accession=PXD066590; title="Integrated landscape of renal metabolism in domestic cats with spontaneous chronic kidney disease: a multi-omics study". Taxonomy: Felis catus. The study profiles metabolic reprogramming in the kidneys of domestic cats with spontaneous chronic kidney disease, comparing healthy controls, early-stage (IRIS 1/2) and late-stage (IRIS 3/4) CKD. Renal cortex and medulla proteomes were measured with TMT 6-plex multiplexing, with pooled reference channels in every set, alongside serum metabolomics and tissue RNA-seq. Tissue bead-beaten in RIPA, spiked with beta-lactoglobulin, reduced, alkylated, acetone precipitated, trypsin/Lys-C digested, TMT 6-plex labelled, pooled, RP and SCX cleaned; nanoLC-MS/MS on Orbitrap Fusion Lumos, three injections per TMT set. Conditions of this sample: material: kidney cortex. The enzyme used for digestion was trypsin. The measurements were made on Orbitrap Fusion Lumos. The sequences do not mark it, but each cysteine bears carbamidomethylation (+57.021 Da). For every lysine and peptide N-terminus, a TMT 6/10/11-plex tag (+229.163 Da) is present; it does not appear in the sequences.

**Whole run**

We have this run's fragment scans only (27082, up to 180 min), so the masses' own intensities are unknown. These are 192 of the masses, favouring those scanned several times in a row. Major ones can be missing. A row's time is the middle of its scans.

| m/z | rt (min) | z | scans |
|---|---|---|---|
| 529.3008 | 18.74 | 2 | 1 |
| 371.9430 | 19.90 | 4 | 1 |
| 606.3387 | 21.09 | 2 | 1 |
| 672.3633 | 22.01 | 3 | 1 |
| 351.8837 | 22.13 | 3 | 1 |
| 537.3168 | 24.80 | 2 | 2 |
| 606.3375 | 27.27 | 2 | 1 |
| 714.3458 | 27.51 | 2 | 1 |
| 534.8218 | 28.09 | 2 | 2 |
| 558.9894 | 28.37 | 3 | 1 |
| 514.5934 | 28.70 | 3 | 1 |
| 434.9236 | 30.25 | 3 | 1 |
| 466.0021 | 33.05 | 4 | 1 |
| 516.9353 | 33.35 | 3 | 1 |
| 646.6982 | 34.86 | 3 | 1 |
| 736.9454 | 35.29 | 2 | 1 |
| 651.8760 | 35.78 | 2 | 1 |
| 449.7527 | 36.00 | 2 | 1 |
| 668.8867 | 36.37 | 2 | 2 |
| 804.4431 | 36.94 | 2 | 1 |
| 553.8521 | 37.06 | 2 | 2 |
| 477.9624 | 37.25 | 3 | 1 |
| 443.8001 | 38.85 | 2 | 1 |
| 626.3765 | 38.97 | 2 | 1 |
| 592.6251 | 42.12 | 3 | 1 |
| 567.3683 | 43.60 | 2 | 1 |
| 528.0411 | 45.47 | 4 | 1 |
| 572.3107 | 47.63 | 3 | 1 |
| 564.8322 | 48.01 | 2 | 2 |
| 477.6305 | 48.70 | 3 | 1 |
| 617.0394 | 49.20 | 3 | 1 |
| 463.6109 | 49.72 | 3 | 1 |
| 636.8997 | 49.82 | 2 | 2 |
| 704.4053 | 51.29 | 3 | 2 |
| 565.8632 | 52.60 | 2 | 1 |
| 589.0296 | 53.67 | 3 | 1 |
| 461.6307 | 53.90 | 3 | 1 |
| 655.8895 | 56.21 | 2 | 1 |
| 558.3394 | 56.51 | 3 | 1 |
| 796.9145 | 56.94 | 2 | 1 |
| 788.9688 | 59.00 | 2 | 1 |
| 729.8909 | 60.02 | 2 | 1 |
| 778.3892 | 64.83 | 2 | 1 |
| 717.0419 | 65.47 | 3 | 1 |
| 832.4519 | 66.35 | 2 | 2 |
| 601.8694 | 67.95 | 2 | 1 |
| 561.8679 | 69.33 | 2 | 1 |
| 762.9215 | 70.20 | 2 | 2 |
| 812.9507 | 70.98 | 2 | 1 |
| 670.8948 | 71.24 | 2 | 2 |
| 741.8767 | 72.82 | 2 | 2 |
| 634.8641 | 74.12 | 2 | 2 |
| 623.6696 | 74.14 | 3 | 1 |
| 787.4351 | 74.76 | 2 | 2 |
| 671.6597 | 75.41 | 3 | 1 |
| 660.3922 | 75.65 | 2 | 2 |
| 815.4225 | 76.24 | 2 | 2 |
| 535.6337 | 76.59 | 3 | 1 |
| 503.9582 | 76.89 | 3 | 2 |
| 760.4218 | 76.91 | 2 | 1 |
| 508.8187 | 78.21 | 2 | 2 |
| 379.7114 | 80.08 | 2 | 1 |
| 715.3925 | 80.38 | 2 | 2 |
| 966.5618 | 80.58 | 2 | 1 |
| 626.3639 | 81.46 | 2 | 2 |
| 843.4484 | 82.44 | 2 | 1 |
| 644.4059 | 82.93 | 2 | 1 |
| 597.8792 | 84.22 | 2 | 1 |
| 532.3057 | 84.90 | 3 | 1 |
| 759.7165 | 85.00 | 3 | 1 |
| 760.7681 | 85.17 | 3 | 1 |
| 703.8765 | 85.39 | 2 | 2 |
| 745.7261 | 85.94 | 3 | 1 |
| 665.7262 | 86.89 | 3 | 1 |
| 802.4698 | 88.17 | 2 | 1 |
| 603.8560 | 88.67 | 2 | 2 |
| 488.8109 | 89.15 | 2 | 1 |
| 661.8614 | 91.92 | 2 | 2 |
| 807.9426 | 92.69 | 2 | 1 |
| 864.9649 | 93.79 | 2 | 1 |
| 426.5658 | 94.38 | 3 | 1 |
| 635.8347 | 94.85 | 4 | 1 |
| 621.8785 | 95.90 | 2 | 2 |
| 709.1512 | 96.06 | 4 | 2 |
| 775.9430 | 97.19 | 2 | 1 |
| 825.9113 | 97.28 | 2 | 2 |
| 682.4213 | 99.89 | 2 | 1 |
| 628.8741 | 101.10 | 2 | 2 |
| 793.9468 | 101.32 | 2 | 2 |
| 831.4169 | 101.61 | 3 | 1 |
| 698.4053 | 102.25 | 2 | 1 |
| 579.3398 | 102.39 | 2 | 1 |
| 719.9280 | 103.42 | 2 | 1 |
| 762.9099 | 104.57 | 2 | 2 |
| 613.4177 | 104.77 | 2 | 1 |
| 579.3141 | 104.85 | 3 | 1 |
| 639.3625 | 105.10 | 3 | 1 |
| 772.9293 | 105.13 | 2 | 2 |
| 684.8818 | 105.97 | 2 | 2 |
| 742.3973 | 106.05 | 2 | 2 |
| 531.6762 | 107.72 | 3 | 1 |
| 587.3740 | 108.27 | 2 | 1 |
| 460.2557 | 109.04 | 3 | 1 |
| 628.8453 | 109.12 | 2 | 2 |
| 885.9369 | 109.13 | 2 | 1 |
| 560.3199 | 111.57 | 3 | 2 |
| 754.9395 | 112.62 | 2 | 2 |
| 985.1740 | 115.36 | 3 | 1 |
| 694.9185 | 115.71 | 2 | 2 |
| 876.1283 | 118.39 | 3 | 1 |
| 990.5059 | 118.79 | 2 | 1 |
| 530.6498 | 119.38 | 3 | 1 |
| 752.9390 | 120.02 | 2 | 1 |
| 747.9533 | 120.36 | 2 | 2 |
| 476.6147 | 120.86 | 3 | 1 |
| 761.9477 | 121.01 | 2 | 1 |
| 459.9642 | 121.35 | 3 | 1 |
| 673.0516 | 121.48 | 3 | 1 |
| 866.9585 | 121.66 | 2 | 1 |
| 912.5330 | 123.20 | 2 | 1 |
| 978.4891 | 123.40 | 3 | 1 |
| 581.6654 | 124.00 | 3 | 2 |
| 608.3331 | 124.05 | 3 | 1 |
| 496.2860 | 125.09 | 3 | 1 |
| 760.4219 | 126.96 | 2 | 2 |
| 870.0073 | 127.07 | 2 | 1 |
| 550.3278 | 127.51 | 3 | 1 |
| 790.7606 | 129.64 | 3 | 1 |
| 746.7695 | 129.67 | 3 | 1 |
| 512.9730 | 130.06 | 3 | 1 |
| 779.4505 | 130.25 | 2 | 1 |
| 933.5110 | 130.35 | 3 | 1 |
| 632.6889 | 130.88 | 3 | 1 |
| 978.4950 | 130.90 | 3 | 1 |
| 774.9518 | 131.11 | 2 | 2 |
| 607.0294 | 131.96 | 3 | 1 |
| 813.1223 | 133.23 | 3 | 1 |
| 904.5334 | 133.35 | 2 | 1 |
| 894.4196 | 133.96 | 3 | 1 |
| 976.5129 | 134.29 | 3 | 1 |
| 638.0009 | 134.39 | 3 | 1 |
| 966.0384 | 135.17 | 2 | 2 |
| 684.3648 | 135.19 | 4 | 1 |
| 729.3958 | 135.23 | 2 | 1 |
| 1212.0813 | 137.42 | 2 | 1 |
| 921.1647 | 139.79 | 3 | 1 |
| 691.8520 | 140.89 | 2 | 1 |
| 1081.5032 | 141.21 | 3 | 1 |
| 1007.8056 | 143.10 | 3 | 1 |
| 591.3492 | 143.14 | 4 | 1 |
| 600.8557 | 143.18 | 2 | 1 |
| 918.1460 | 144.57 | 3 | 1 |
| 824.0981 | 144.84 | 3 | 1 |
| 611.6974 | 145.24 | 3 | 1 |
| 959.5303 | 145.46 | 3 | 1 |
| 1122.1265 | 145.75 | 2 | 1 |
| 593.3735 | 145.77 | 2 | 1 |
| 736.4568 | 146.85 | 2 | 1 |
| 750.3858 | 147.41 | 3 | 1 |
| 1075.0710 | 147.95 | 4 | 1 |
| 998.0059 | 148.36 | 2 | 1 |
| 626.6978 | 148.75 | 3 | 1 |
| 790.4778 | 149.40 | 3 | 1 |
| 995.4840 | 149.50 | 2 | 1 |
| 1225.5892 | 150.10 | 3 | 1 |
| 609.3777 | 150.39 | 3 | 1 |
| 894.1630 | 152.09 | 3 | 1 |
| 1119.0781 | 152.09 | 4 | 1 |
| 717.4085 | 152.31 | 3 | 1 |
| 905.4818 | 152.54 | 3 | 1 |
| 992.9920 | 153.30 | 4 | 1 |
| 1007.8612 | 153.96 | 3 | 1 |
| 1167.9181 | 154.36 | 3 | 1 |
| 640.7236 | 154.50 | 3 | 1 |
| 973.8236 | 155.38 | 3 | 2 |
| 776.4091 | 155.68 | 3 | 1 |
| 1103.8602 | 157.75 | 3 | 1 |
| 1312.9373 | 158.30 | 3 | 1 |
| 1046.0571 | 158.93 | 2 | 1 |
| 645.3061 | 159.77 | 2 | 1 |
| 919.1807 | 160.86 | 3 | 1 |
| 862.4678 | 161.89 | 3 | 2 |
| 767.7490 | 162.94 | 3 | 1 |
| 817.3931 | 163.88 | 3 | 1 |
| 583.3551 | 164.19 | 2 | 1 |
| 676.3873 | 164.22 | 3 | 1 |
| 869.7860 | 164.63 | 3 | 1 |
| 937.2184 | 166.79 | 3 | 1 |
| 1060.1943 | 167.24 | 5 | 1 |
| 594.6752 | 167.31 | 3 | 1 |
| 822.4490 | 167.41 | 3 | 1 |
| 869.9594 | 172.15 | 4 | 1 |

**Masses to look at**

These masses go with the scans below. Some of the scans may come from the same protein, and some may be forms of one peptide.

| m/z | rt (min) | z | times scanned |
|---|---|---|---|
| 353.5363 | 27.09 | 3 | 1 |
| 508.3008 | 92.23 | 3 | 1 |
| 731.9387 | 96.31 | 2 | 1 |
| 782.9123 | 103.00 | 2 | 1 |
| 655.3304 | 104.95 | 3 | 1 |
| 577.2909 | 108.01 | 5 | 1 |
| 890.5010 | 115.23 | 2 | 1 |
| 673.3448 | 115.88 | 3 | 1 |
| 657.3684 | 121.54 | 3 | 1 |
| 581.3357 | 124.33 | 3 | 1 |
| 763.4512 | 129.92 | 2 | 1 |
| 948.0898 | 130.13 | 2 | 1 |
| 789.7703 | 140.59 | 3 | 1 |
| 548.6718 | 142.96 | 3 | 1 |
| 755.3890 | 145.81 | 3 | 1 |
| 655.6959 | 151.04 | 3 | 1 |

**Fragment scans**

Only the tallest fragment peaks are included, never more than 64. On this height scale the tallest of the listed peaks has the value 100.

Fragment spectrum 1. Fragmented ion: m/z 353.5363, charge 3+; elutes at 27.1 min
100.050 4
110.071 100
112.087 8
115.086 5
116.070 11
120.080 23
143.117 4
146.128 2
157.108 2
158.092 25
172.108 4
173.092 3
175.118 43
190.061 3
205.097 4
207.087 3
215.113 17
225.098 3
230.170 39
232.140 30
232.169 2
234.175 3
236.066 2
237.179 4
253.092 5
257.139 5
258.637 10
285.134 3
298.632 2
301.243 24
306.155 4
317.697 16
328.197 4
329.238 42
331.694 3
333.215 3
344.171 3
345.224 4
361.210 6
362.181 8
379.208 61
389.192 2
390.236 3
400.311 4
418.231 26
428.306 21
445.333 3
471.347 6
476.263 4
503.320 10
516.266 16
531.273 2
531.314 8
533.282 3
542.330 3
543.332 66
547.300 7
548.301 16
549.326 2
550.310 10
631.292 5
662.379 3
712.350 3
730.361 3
Assignment: VVDHFGR
Estimated confidence: firm, 99%
Protein: 15-hydroxyprostaglandin dehydrogenase [NAD(+)] (HIBADH, A0ABI7WT88)
Interpreted peaks: y1 at 175.12; y2 at 232.14; y3 at 379.21; y4 at 516.27; y4++ at 258.64; y5 at 631.29; y6 at 730.36; b1 at 329.24; b2 at 428.31; b3 at 543.33; y1-H2O at 157.11; y1-NH3 at 158.09; y2-NH3 at 215.11; y3-NH3 at 362.18; y6-H2O at 712.35; b4-H2O at 662.38; b4-H2O++ at 331.69; a1 at 301.24; a2 at 400.31; int. FG at 205.10; int. DH-CO at 225.10; int. DH at 253.09; int. HF-CO at 257.14; int. HF at 285.13; immonium H at 110.07; immonium R-NH3 at 112.09; immonium F at 120.08; whole tag at 230.17

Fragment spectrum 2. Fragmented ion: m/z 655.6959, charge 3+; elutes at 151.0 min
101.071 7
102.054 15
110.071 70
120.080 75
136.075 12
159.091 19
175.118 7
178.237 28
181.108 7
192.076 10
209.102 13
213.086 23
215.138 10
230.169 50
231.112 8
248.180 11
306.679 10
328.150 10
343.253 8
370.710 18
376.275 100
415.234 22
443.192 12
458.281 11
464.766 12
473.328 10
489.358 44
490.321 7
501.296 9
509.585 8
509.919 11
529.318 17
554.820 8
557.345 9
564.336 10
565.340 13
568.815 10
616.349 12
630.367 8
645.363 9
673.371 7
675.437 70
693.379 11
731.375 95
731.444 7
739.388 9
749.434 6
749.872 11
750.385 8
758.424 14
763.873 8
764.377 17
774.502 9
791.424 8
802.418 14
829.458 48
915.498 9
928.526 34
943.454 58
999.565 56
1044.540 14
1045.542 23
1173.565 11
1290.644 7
Assignment: LDSADPDFTVWIK
Estimated confidence: firm, 99%
Protein: SGT1 homolog, MIS12 kinetochore complex assembly cochaperone (SUGT1, A0ABI7YR46)
Interpreted peaks: y1 at 376.28; y2 at 489.36; y3 at 675.44; y4 at 774.50; b1 at 343.25; b2 at 458.28; b4 at 616.35; b5 at 731.38; b7 at 943.45; b10 at 1290.64; b9-H2O at 1173.57; immonium F at 120.08; immonium W at 159.09; whole tag at 230.17

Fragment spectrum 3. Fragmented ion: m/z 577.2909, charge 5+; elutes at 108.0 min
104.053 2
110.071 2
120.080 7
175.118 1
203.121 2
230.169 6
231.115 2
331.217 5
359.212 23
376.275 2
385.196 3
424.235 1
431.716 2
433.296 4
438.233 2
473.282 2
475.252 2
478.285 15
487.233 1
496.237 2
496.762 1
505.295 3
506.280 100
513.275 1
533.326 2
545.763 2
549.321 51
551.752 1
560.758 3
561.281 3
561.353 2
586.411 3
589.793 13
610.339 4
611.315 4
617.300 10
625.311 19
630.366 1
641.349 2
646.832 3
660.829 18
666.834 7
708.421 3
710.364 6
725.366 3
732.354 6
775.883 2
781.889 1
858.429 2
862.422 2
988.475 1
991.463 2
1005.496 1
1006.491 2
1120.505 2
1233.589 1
Assignment: RDGFVMGEGAAVMVLEEHDHAVQR
Estimated confidence: firm, 99%
Protein: 3-oxoacyl-[acyl-carrier-protein] synthase, mitochondrial (OXSM, A0ABI7X152)
Interpreted peaks: y1 at 175.12; y4 at 473.28; y5 at 610.34; y6 at 725.37; y7 at 862.42; y7++ at 431.72; y8 at 991.46; y8++ at 496.24; y9 at 1120.51; y9++ at 560.76; y10 at 1233.59; y10++ at 617.30; y11++ at 666.83; y12++ at 732.35; y13++ at 781.89; b7++ at 496.76; b8++ at 561.28; b9++ at 589.79; b10++ at 625.31; b11++ at 660.83; b12++ at 710.36; b13++ at 775.88; y8-H2O++ at 487.23; y9-H2O++ at 551.75; immonium M at 104.05; immonium H at 110.07; immonium F at 120.08; whole tag at 230.17

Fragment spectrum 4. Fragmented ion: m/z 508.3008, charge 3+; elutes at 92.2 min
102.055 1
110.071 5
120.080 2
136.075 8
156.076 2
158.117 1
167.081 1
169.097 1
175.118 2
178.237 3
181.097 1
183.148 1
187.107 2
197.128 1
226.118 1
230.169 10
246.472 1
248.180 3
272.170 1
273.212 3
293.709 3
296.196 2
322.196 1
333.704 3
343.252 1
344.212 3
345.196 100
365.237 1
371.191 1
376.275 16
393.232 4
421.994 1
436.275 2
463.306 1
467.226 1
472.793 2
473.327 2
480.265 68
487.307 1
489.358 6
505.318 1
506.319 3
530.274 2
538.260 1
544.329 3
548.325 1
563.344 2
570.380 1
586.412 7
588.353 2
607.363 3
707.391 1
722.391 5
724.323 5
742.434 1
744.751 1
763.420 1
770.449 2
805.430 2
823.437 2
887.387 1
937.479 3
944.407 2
Assignment: YITDTNPLK
Estimated confidence: firm, 99%
Protein: P-type domain-containing protein (MGAM, A0ABI7Z024)
Interpreted peaks: y1 at 376.28; y2 at 489.36; y3 at 586.41; y3++ at 293.71; b1 at 393.23; b2 at 506.32; b3 at 607.36; b4 at 722.39; b5 at 823.44; b6 at 937.48; b5-H2O at 805.43; a1 at 365.24; immonium Y at 136.08; whole tag at 230.17

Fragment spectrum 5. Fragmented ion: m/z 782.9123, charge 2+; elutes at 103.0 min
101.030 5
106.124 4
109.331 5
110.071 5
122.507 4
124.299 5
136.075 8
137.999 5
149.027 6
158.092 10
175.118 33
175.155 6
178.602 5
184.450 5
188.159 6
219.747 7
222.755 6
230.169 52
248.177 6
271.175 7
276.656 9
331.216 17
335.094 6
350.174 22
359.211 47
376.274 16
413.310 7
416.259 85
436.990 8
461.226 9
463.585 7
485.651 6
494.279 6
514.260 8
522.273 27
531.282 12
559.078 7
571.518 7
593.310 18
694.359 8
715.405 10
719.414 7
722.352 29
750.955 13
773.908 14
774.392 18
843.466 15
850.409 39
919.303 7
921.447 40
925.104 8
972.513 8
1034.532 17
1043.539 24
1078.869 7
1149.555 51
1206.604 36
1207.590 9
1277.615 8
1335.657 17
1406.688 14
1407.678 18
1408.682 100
Assignment: EYAEQALDQLR
Estimated confidence: firm, 99%
Protein: Acyl-coenzyme A amino acid N-acyltransferase 2-like (MRPL50, A0ABI7WL16)
Interpreted peaks: y1 at 175.12; y3 at 416.26; y4 at 531.28; y6 at 715.41; y7 at 843.47; y8 at 972.51; y9 at 1043.54; y10 at 1206.60; b1 at 359.21; b2 at 522.27; b3 at 593.31; b4 at 722.35; b5 at 850.41; b6 at 921.45; b7 at 1034.53; b8 at 1149.56; b9 at 1277.62; y1-NH3 at 158.09; y2-NH3 at 271.18; y4-NH3 at 514.26; a1 at 331.22; a2 at 494.28; a4 at 694.36; prec-H2O++ at 773.91; prec-NH3++ at 774.39; immonium Y at 136.08; whole tag at 230.17

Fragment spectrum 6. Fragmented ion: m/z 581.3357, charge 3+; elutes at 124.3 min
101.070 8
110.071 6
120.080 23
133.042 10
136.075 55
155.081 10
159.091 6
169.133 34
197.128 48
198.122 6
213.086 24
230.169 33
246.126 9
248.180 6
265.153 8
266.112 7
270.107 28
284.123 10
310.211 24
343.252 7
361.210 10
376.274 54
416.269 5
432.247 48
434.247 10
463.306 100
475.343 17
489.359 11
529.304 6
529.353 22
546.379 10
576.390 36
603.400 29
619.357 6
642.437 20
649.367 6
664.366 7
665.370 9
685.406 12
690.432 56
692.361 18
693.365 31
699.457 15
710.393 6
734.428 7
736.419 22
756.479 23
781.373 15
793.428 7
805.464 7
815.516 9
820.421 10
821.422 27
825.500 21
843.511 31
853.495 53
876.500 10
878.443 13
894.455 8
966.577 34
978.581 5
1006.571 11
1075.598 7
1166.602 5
Assignment: VSLLGGSYCISK
Estimated confidence: firm, 99%
Protein: Retinol dehydrogenase 16 (RDH16, A0ABI7Y505)
Interpreted peaks: y1 at 376.27; y2 at 463.31; y3 at 576.39; y4 at 736.42; b2 at 416.27; b3 at 529.35; b4 at 642.44; b5 at 699.46; b6 at 756.48; b7 at 843.51; b8 at 1006.57; b9 at 1166.60; b7-H2O at 825.50; a7 at 815.52; a8 at 978.58; immonium C(cam) at 133.04; immonium Y at 136.08; whole tag at 230.17

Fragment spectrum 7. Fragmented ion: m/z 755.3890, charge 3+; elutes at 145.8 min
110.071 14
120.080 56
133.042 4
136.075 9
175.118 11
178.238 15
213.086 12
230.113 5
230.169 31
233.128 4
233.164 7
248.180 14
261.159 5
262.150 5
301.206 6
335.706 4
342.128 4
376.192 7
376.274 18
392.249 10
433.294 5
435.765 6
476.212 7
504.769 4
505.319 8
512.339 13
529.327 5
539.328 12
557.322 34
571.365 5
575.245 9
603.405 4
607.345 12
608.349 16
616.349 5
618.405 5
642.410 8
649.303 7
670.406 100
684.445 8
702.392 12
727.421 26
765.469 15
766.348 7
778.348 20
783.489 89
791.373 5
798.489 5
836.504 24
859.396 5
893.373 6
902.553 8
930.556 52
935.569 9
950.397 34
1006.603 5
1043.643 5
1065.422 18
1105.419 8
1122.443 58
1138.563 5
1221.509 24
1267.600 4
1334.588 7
Assignment: AQGAILFIVGDGDECLNSR
Estimated confidence: firm, 99%
Protein: Acyl-coenzyme A amino acid N-acyltransferase 2-like (MRPL50, A0ABI7WL16)
Interpreted peaks: y1 at 175.12; y2 at 262.15; y3 at 376.19; y5 at 649.30; y6 at 778.35; y7 at 893.37; y8 at 950.40; y9 at 1065.42; y10 at 1122.44; y11 at 1221.51; y12 at 1334.59; b1 at 301.21; b4 at 557.32; b5 at 670.41; b6 at 783.49; b7 at 930.56; b8 at 1043.64; y10-NH3 at 1105.42; a4 at 529.33; a5 at 642.41; int. LF-CO at 233.16; int. LF at 261.16; immonium F at 120.08; immonium C(cam) at 133.04; whole tag at 230.17

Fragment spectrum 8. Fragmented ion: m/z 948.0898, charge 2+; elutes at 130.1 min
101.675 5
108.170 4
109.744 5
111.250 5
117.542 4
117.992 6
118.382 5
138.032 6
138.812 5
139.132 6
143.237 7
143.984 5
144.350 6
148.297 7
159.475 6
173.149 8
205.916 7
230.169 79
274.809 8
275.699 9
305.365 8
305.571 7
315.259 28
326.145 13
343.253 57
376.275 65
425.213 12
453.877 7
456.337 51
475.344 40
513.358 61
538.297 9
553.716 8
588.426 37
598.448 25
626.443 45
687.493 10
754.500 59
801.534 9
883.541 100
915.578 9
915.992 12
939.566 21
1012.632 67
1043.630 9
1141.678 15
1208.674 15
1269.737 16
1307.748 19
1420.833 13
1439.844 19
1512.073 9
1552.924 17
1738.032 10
Assignment: ILGIQEPNNVIVK
Estimated confidence: firm, 99%
Protein: P-type domain-containing protein (MGAM, A0ABI7Z024)
Interpreted peaks: y1 at 376.28; y2 at 475.34; y3 at 588.43; y4 at 687.49; y5 at 801.53; y6 at 915.58; y7 at 1012.63; y8 at 1141.68; y9 at 1269.74; y11 at 1439.84; y12 at 1552.92; b1 at 343.25; b2 at 456.34; b3 at 513.36; b4 at 626.44; b5 at 754.50; b6 at 883.54; b9 at 1208.67; b10 at 1307.75; b11 at 1420.83; a1 at 315.26; a4 at 598.45; prec-NH3++ at 939.57; int. PNN at 326.15; int. PNNV at 425.21; int. PNNVI at 538.30; whole tag at 230.17

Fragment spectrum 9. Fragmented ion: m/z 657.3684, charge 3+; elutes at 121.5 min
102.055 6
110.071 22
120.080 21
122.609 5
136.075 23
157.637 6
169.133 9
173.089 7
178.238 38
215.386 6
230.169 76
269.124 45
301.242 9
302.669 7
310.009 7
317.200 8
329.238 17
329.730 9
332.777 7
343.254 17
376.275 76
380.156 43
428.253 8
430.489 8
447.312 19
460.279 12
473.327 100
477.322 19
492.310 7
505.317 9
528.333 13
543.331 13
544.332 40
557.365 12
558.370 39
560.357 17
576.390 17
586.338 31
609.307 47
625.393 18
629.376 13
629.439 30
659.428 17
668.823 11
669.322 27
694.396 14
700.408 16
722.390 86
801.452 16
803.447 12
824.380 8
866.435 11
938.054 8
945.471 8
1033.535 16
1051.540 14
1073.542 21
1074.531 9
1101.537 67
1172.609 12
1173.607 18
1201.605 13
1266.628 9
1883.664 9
Assignment: LIEDTYSPVM[+15.9949]VTK
Estimated confidence: firm, 99%
Protein: X-prolyl aminopeptidase 2 (XPNPEP2, A0ABI7W527)
Interpreted peaks: y1 at 376.28; y2 at 477.32; y3 at 576.39; y6++ at 460.28; b1 at 343.25; b4 at 700.41; b5 at 801.45; b7 at 1051.54; y4-CH4SO at 659.43; b7-H2O at 1033.54; immonium E at 102.06; immonium Y at 136.08; whole tag at 230.17

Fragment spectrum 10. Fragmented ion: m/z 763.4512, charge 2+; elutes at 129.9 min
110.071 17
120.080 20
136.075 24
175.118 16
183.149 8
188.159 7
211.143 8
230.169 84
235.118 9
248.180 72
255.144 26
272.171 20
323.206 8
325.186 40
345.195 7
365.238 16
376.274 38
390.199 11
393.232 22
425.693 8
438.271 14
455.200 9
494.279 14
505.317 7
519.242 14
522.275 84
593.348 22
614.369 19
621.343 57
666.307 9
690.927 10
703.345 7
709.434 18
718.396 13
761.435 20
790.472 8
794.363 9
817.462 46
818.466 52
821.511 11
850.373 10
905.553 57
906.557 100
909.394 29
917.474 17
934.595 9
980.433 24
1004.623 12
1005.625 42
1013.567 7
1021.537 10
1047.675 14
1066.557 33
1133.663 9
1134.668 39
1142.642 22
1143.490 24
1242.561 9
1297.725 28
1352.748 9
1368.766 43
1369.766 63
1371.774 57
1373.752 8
Assignment: YEVPVPLNIPR
Estimated confidence: firm, 99%
Protein: P-type domain-containing protein (MGAM, A0ABI7Z024)
Interpreted peaks: y1 at 175.12; y2 at 272.17; y6 at 709.43; y8 at 905.55; y9 at 1004.62; y10 at 1133.66; b1 at 393.23; b2 at 522.28; b3 at 621.34; b4 at 718.40; b5 at 817.46; y2-NH3 at 255.14; a1 at 365.24; a2 at 494.28; a3 at 593.35; int. PLN at 325.19; int. PLNI at 438.27; immonium Y at 136.08; whole tag at 230.17

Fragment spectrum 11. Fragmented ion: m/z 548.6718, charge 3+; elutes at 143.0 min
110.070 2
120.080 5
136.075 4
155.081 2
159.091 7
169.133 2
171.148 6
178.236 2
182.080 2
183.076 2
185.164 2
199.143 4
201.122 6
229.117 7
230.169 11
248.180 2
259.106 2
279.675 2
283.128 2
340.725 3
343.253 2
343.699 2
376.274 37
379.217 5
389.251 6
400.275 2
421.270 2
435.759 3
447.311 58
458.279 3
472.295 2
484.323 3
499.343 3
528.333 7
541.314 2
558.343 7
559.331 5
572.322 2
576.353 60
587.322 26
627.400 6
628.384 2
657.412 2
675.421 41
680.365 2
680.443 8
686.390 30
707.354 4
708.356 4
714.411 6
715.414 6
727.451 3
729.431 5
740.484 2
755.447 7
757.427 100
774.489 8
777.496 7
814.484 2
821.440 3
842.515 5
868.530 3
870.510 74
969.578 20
Assignment: LEDVALVVEAK
Estimated confidence: firm, 99%
Protein: X-prolyl aminopeptidase 2 (XPNPEP2, A0ABI7W527)
Interpreted peaks: y1 at 376.27; y2 at 447.31; y3 at 576.35; y4 at 675.42; y5 at 774.49; b1 at 343.25; b2 at 472.30; b3 at 587.32; b4 at 686.39; b5 at 757.43; b6 at 870.51; b7 at 969.58; y3-H2O at 558.34; y3-H2O++ at 279.68; y4-H2O at 657.41; a3 at 559.33; a5 at 729.43; a6 at 842.52; int. VV-CO at 171.15; int. VV at 199.14; int. VE-CO at 201.12; int. VE at 229.12; whole tag at 230.17

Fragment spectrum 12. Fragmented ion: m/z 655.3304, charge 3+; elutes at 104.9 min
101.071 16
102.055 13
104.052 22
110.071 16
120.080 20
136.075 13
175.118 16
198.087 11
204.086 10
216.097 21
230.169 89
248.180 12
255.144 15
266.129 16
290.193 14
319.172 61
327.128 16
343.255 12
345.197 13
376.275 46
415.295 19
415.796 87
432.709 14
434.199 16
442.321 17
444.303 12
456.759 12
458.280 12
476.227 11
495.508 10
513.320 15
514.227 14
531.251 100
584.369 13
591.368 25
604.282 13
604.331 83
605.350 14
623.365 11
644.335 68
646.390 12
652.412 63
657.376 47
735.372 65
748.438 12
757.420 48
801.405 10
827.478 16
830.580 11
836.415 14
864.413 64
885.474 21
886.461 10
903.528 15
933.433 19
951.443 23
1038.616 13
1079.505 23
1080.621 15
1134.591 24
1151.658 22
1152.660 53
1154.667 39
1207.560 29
Assignment: TLCMESQQILPDGSR
Estimated confidence: firm, 99%
Protein: P-type domain-containing protein (MGAM, A0ABI7Z024)
Interpreted peaks: y1 at 175.12; y3 at 319.17; y4 at 434.20; y5 at 531.25; y5++ at 266.13; y6 at 644.34; y7 at 757.42; y8 at 885.47; b2 at 444.30; b3 at 604.33; b4 at 735.37; b5 at 864.41; b6 at 951.44; b7 at 1079.51; b8 at 1207.56; y5-NH3 at 514.23; b6-H2O at 933.43; a5 at 836.42; int. SQ-H2O at 198.09; int. SQ at 216.10; immonium Q at 101.07; immonium E at 102.06; immonium M at 104.05; whole tag at 230.17

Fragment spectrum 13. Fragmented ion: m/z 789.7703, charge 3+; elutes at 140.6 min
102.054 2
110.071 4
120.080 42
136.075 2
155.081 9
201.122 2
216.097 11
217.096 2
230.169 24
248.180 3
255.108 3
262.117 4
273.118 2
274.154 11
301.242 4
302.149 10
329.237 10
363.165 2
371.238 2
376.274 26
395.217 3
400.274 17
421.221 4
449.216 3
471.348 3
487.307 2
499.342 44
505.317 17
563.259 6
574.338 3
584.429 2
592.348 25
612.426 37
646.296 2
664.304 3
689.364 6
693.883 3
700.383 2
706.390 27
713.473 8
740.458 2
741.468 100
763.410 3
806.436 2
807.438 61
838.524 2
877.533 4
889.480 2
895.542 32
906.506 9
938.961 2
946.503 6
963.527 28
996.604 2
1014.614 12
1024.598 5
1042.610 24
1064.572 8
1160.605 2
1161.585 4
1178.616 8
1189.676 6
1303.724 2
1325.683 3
Assignment: VAVIEPGFFNTGVTNSEK
Estimated confidence: firm, 99%
Protein: Retinol dehydrogenase 16 (RDH16, A0ABI7Y505)
Interpreted peaks: y1 at 376.27; y2 at 505.32; y3 at 592.35; y4 at 706.39; y5 at 807.44; y6 at 906.51; y7 at 963.53; y8 at 1064.57; y9 at 1178.62; y10 at 1325.68; b1 at 329.24; b2 at 400.27; b3 at 499.34; b4 at 612.43; b5 at 741.47; b6 at 838.52; b7 at 895.54; b8 at 1042.61; b9 at 1189.68; b10 at 1303.72; y2-H2O at 487.31; y3-H2O at 574.34; y4-NH3 at 689.36; y5-H2O++ at 395.22; y6-NH3 at 889.48; y7-NH3 at 946.50; y9-H2O at 1160.61; y9-NH3 at 1161.59; b7-H2O at 877.53; b8-H2O at 1024.60; a1 at 301.24; a3 at 471.35; a4 at 584.43; a5 at 713.47; a8 at 1014.61; int. PG at 155.08; int. VT at 201.12; int. NT at 216.10; int. NTG-H2O at 255.11; int. FN at 262.12; int. NTG at 273.12; int. PGF at 302.15; int. FNT at 363.17; int. PGFF at 449.22; int. PGFFN at 563.26; int. PGFFNT at 664.30; immonium E at 102.05; immonium F at 120.08; whole tag at 230.17

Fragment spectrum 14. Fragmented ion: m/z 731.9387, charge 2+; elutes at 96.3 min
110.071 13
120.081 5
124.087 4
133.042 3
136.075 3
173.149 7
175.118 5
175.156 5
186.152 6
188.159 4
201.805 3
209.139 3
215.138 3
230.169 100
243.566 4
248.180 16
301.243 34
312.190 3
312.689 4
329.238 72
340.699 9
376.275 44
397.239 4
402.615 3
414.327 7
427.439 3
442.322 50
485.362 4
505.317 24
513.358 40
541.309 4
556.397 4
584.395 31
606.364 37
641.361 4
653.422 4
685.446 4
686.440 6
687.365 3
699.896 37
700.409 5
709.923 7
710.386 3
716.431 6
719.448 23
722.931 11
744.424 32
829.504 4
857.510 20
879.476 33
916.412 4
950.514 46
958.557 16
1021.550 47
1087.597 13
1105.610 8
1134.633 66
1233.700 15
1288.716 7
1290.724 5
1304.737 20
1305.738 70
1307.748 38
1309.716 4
Assignment: VLAACLTEK
Estimated confidence: firm, 99%
Protein: Retinol dehydrogenase 16 (RDH16, A0ABI7Y505)
Interpreted peaks: y1 at 376.28; y2 at 505.32; y3 at 606.36; y4 at 719.45; y5 at 879.48; y6 at 950.51; y7 at 1021.55; y8 at 1134.63; b1 at 329.24; b2 at 442.32; b3 at 513.36; b4 at 584.40; b5 at 744.42; b6 at 857.51; b7 at 958.56; b8 at 1087.60; a1 at 301.24; a2 at 414.33; a3 at 485.36; a4 at 556.40; a5 at 716.43; prec-H2O++ at 722.93; int. LT at 215.14; immonium C(cam) at 133.04; whole tag at 230.17

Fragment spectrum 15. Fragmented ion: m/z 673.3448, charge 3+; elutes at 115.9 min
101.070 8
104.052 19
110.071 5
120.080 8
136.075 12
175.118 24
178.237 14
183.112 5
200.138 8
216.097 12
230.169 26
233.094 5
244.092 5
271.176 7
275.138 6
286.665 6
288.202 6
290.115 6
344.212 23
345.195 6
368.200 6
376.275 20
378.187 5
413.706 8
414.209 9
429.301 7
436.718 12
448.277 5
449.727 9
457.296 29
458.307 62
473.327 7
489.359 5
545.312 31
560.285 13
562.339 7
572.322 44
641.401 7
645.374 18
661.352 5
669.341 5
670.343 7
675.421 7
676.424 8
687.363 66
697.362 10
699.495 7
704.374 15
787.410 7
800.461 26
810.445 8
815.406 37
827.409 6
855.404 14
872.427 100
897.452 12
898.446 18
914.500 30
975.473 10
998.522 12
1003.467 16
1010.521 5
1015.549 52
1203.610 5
Assignment: NIDDQGMTNINDGLLR
Estimated confidence: firm, 99%
Protein: Inter-alpha-trypsin inhibitor heavy chain H3 (ITIH3, A0ABI8ADT4)
Interpreted peaks: y1 at 175.12; y2 at 288.20; y4 at 458.31; y7 at 800.46; y8 at 914.50; y9 at 1015.55; y11 at 1203.61; b1 at 344.21; b2 at 457.30; b3 at 572.32; b5 at 815.41; b6 at 872.43; b7 at 1003.47; y2-NH3 at 271.18; y6-NH3 at 670.34; y9-NH3 at 998.52; b4-H2O at 669.34; b6-NH3 at 855.40; a2 at 429.30; a5 at 787.41; a7 at 975.47; int. TN at 216.10; int. MT at 233.09; int. DQ at 244.09; int. GMT at 290.12; immonium Q at 101.07; immonium M at 104.05; whole tag at 230.17

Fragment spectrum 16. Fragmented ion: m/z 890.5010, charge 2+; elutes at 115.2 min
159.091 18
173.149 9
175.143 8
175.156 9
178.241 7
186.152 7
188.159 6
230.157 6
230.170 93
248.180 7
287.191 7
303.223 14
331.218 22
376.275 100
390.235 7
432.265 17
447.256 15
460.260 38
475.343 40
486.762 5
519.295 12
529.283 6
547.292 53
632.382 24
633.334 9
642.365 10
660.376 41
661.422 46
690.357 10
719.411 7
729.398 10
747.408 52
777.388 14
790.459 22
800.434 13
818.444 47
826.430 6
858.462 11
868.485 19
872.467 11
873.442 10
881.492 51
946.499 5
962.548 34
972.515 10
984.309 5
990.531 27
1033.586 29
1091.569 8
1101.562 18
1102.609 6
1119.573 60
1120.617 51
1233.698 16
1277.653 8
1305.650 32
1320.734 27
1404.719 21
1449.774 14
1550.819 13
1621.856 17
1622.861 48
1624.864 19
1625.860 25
Assignment: TESISAATEWVK
Estimated confidence: firm, 99%
Protein: Retinol dehydrogenase 16 (RDH16, A0ABI7Y505)
Interpreted peaks: y1 at 376.28; y2 at 475.34; y3 at 661.42; y4 at 790.46; y6 at 962.55; y7 at 1033.59; y8 at 1120.62; y9 at 1233.70; y10 at 1320.73; y11 at 1449.77; b1 at 331.22; b2 at 460.26; b3 at 547.29; b4 at 660.38; b5 at 747.41; b6 at 818.44; b8 at 990.53; b9 at 1119.57; b10 at 1305.65; b11 at 1404.72; y8-H2O at 1102.61; b3-H2O at 529.28; b4-H2O at 642.37; b5-H2O at 729.40; b6-H2O at 800.43; b8-H2O at 972.52; b9-H2O at 1101.56; a1 at 303.22; a2 at 432.27; a3 at 519.30; a4 at 632.38; a5 at 719.41; a9 at 1091.57; a10 at 1277.65; prec-H2O++ at 881.49; immonium W at 159.09; whole tag at 230.17

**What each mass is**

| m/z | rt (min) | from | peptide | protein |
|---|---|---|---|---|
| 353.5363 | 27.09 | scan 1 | VVDHFGR | HIBADH |
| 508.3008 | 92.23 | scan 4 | YITDTNPLK | MGAM |
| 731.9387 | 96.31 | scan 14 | VLAACLTEK | RDH16 |
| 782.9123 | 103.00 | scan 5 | EYAEQALDQLR | MRPL50 |
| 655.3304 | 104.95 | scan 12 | TLCMESQQILPDGSR | MGAM |
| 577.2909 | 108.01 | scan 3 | RDGFVMGEGAAVMVLEEHDHAVQR | OXSM |
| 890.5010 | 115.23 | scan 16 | TESISAATEWVK | RDH16 |
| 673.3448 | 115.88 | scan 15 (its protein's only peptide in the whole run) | NIDDQGMTNINDGLLR | ITIH3 (rests on one peptide) |
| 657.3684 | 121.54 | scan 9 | LIEDTYSPVM[+15.9949]VTK | XPNPEP2 |
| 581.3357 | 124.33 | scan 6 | VSLLGGSYCISK | RDH16 |
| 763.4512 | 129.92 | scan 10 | YEVPVPLNIPR | MGAM |
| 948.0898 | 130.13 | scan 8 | ILGIQEPNNVIVK | MGAM |
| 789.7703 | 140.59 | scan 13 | VAVIEPGFFNTGVTNSEK | RDH16 |
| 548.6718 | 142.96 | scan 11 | LEDVALVVEAK | XPNPEP2 |
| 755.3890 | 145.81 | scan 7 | AQGAILFIVGDGDECLNSR | MRPL50 |
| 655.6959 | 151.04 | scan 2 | LDSADPDFTVWIK | SUGT1 |

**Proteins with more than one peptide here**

- Scans 4, 8, 10 and 12: 4 peptides of P-type domain-containing protein (MGAM, A0ABI7Z024). These scans cover residues 869-881, 1027-1037, 1426-1440 and 1752-1760 of its 1824 residues.
- Scans 5 and 7: 2 peptides of Acyl-coenzyme A amino acid N-acyltransferase 2-like (MRPL50, A0ABI7WL16). These scans cover residues 337-366 of its 440 residues.
- Scans 6, 13, 14 and 16: 4 peptides of Retinol dehydrogenase 16 (RDH16, A0ABI7Y505). These scans cover residues 130-138, 161-172, 243-254 and 275-292 of its 391 residues.
- Scans 9 and 11: 2 peptides of X-prolyl aminopeptidase 2 (XPNPEP2, A0ABI7W527). These scans cover residues 343-355 and 569-579 of its 675 residues.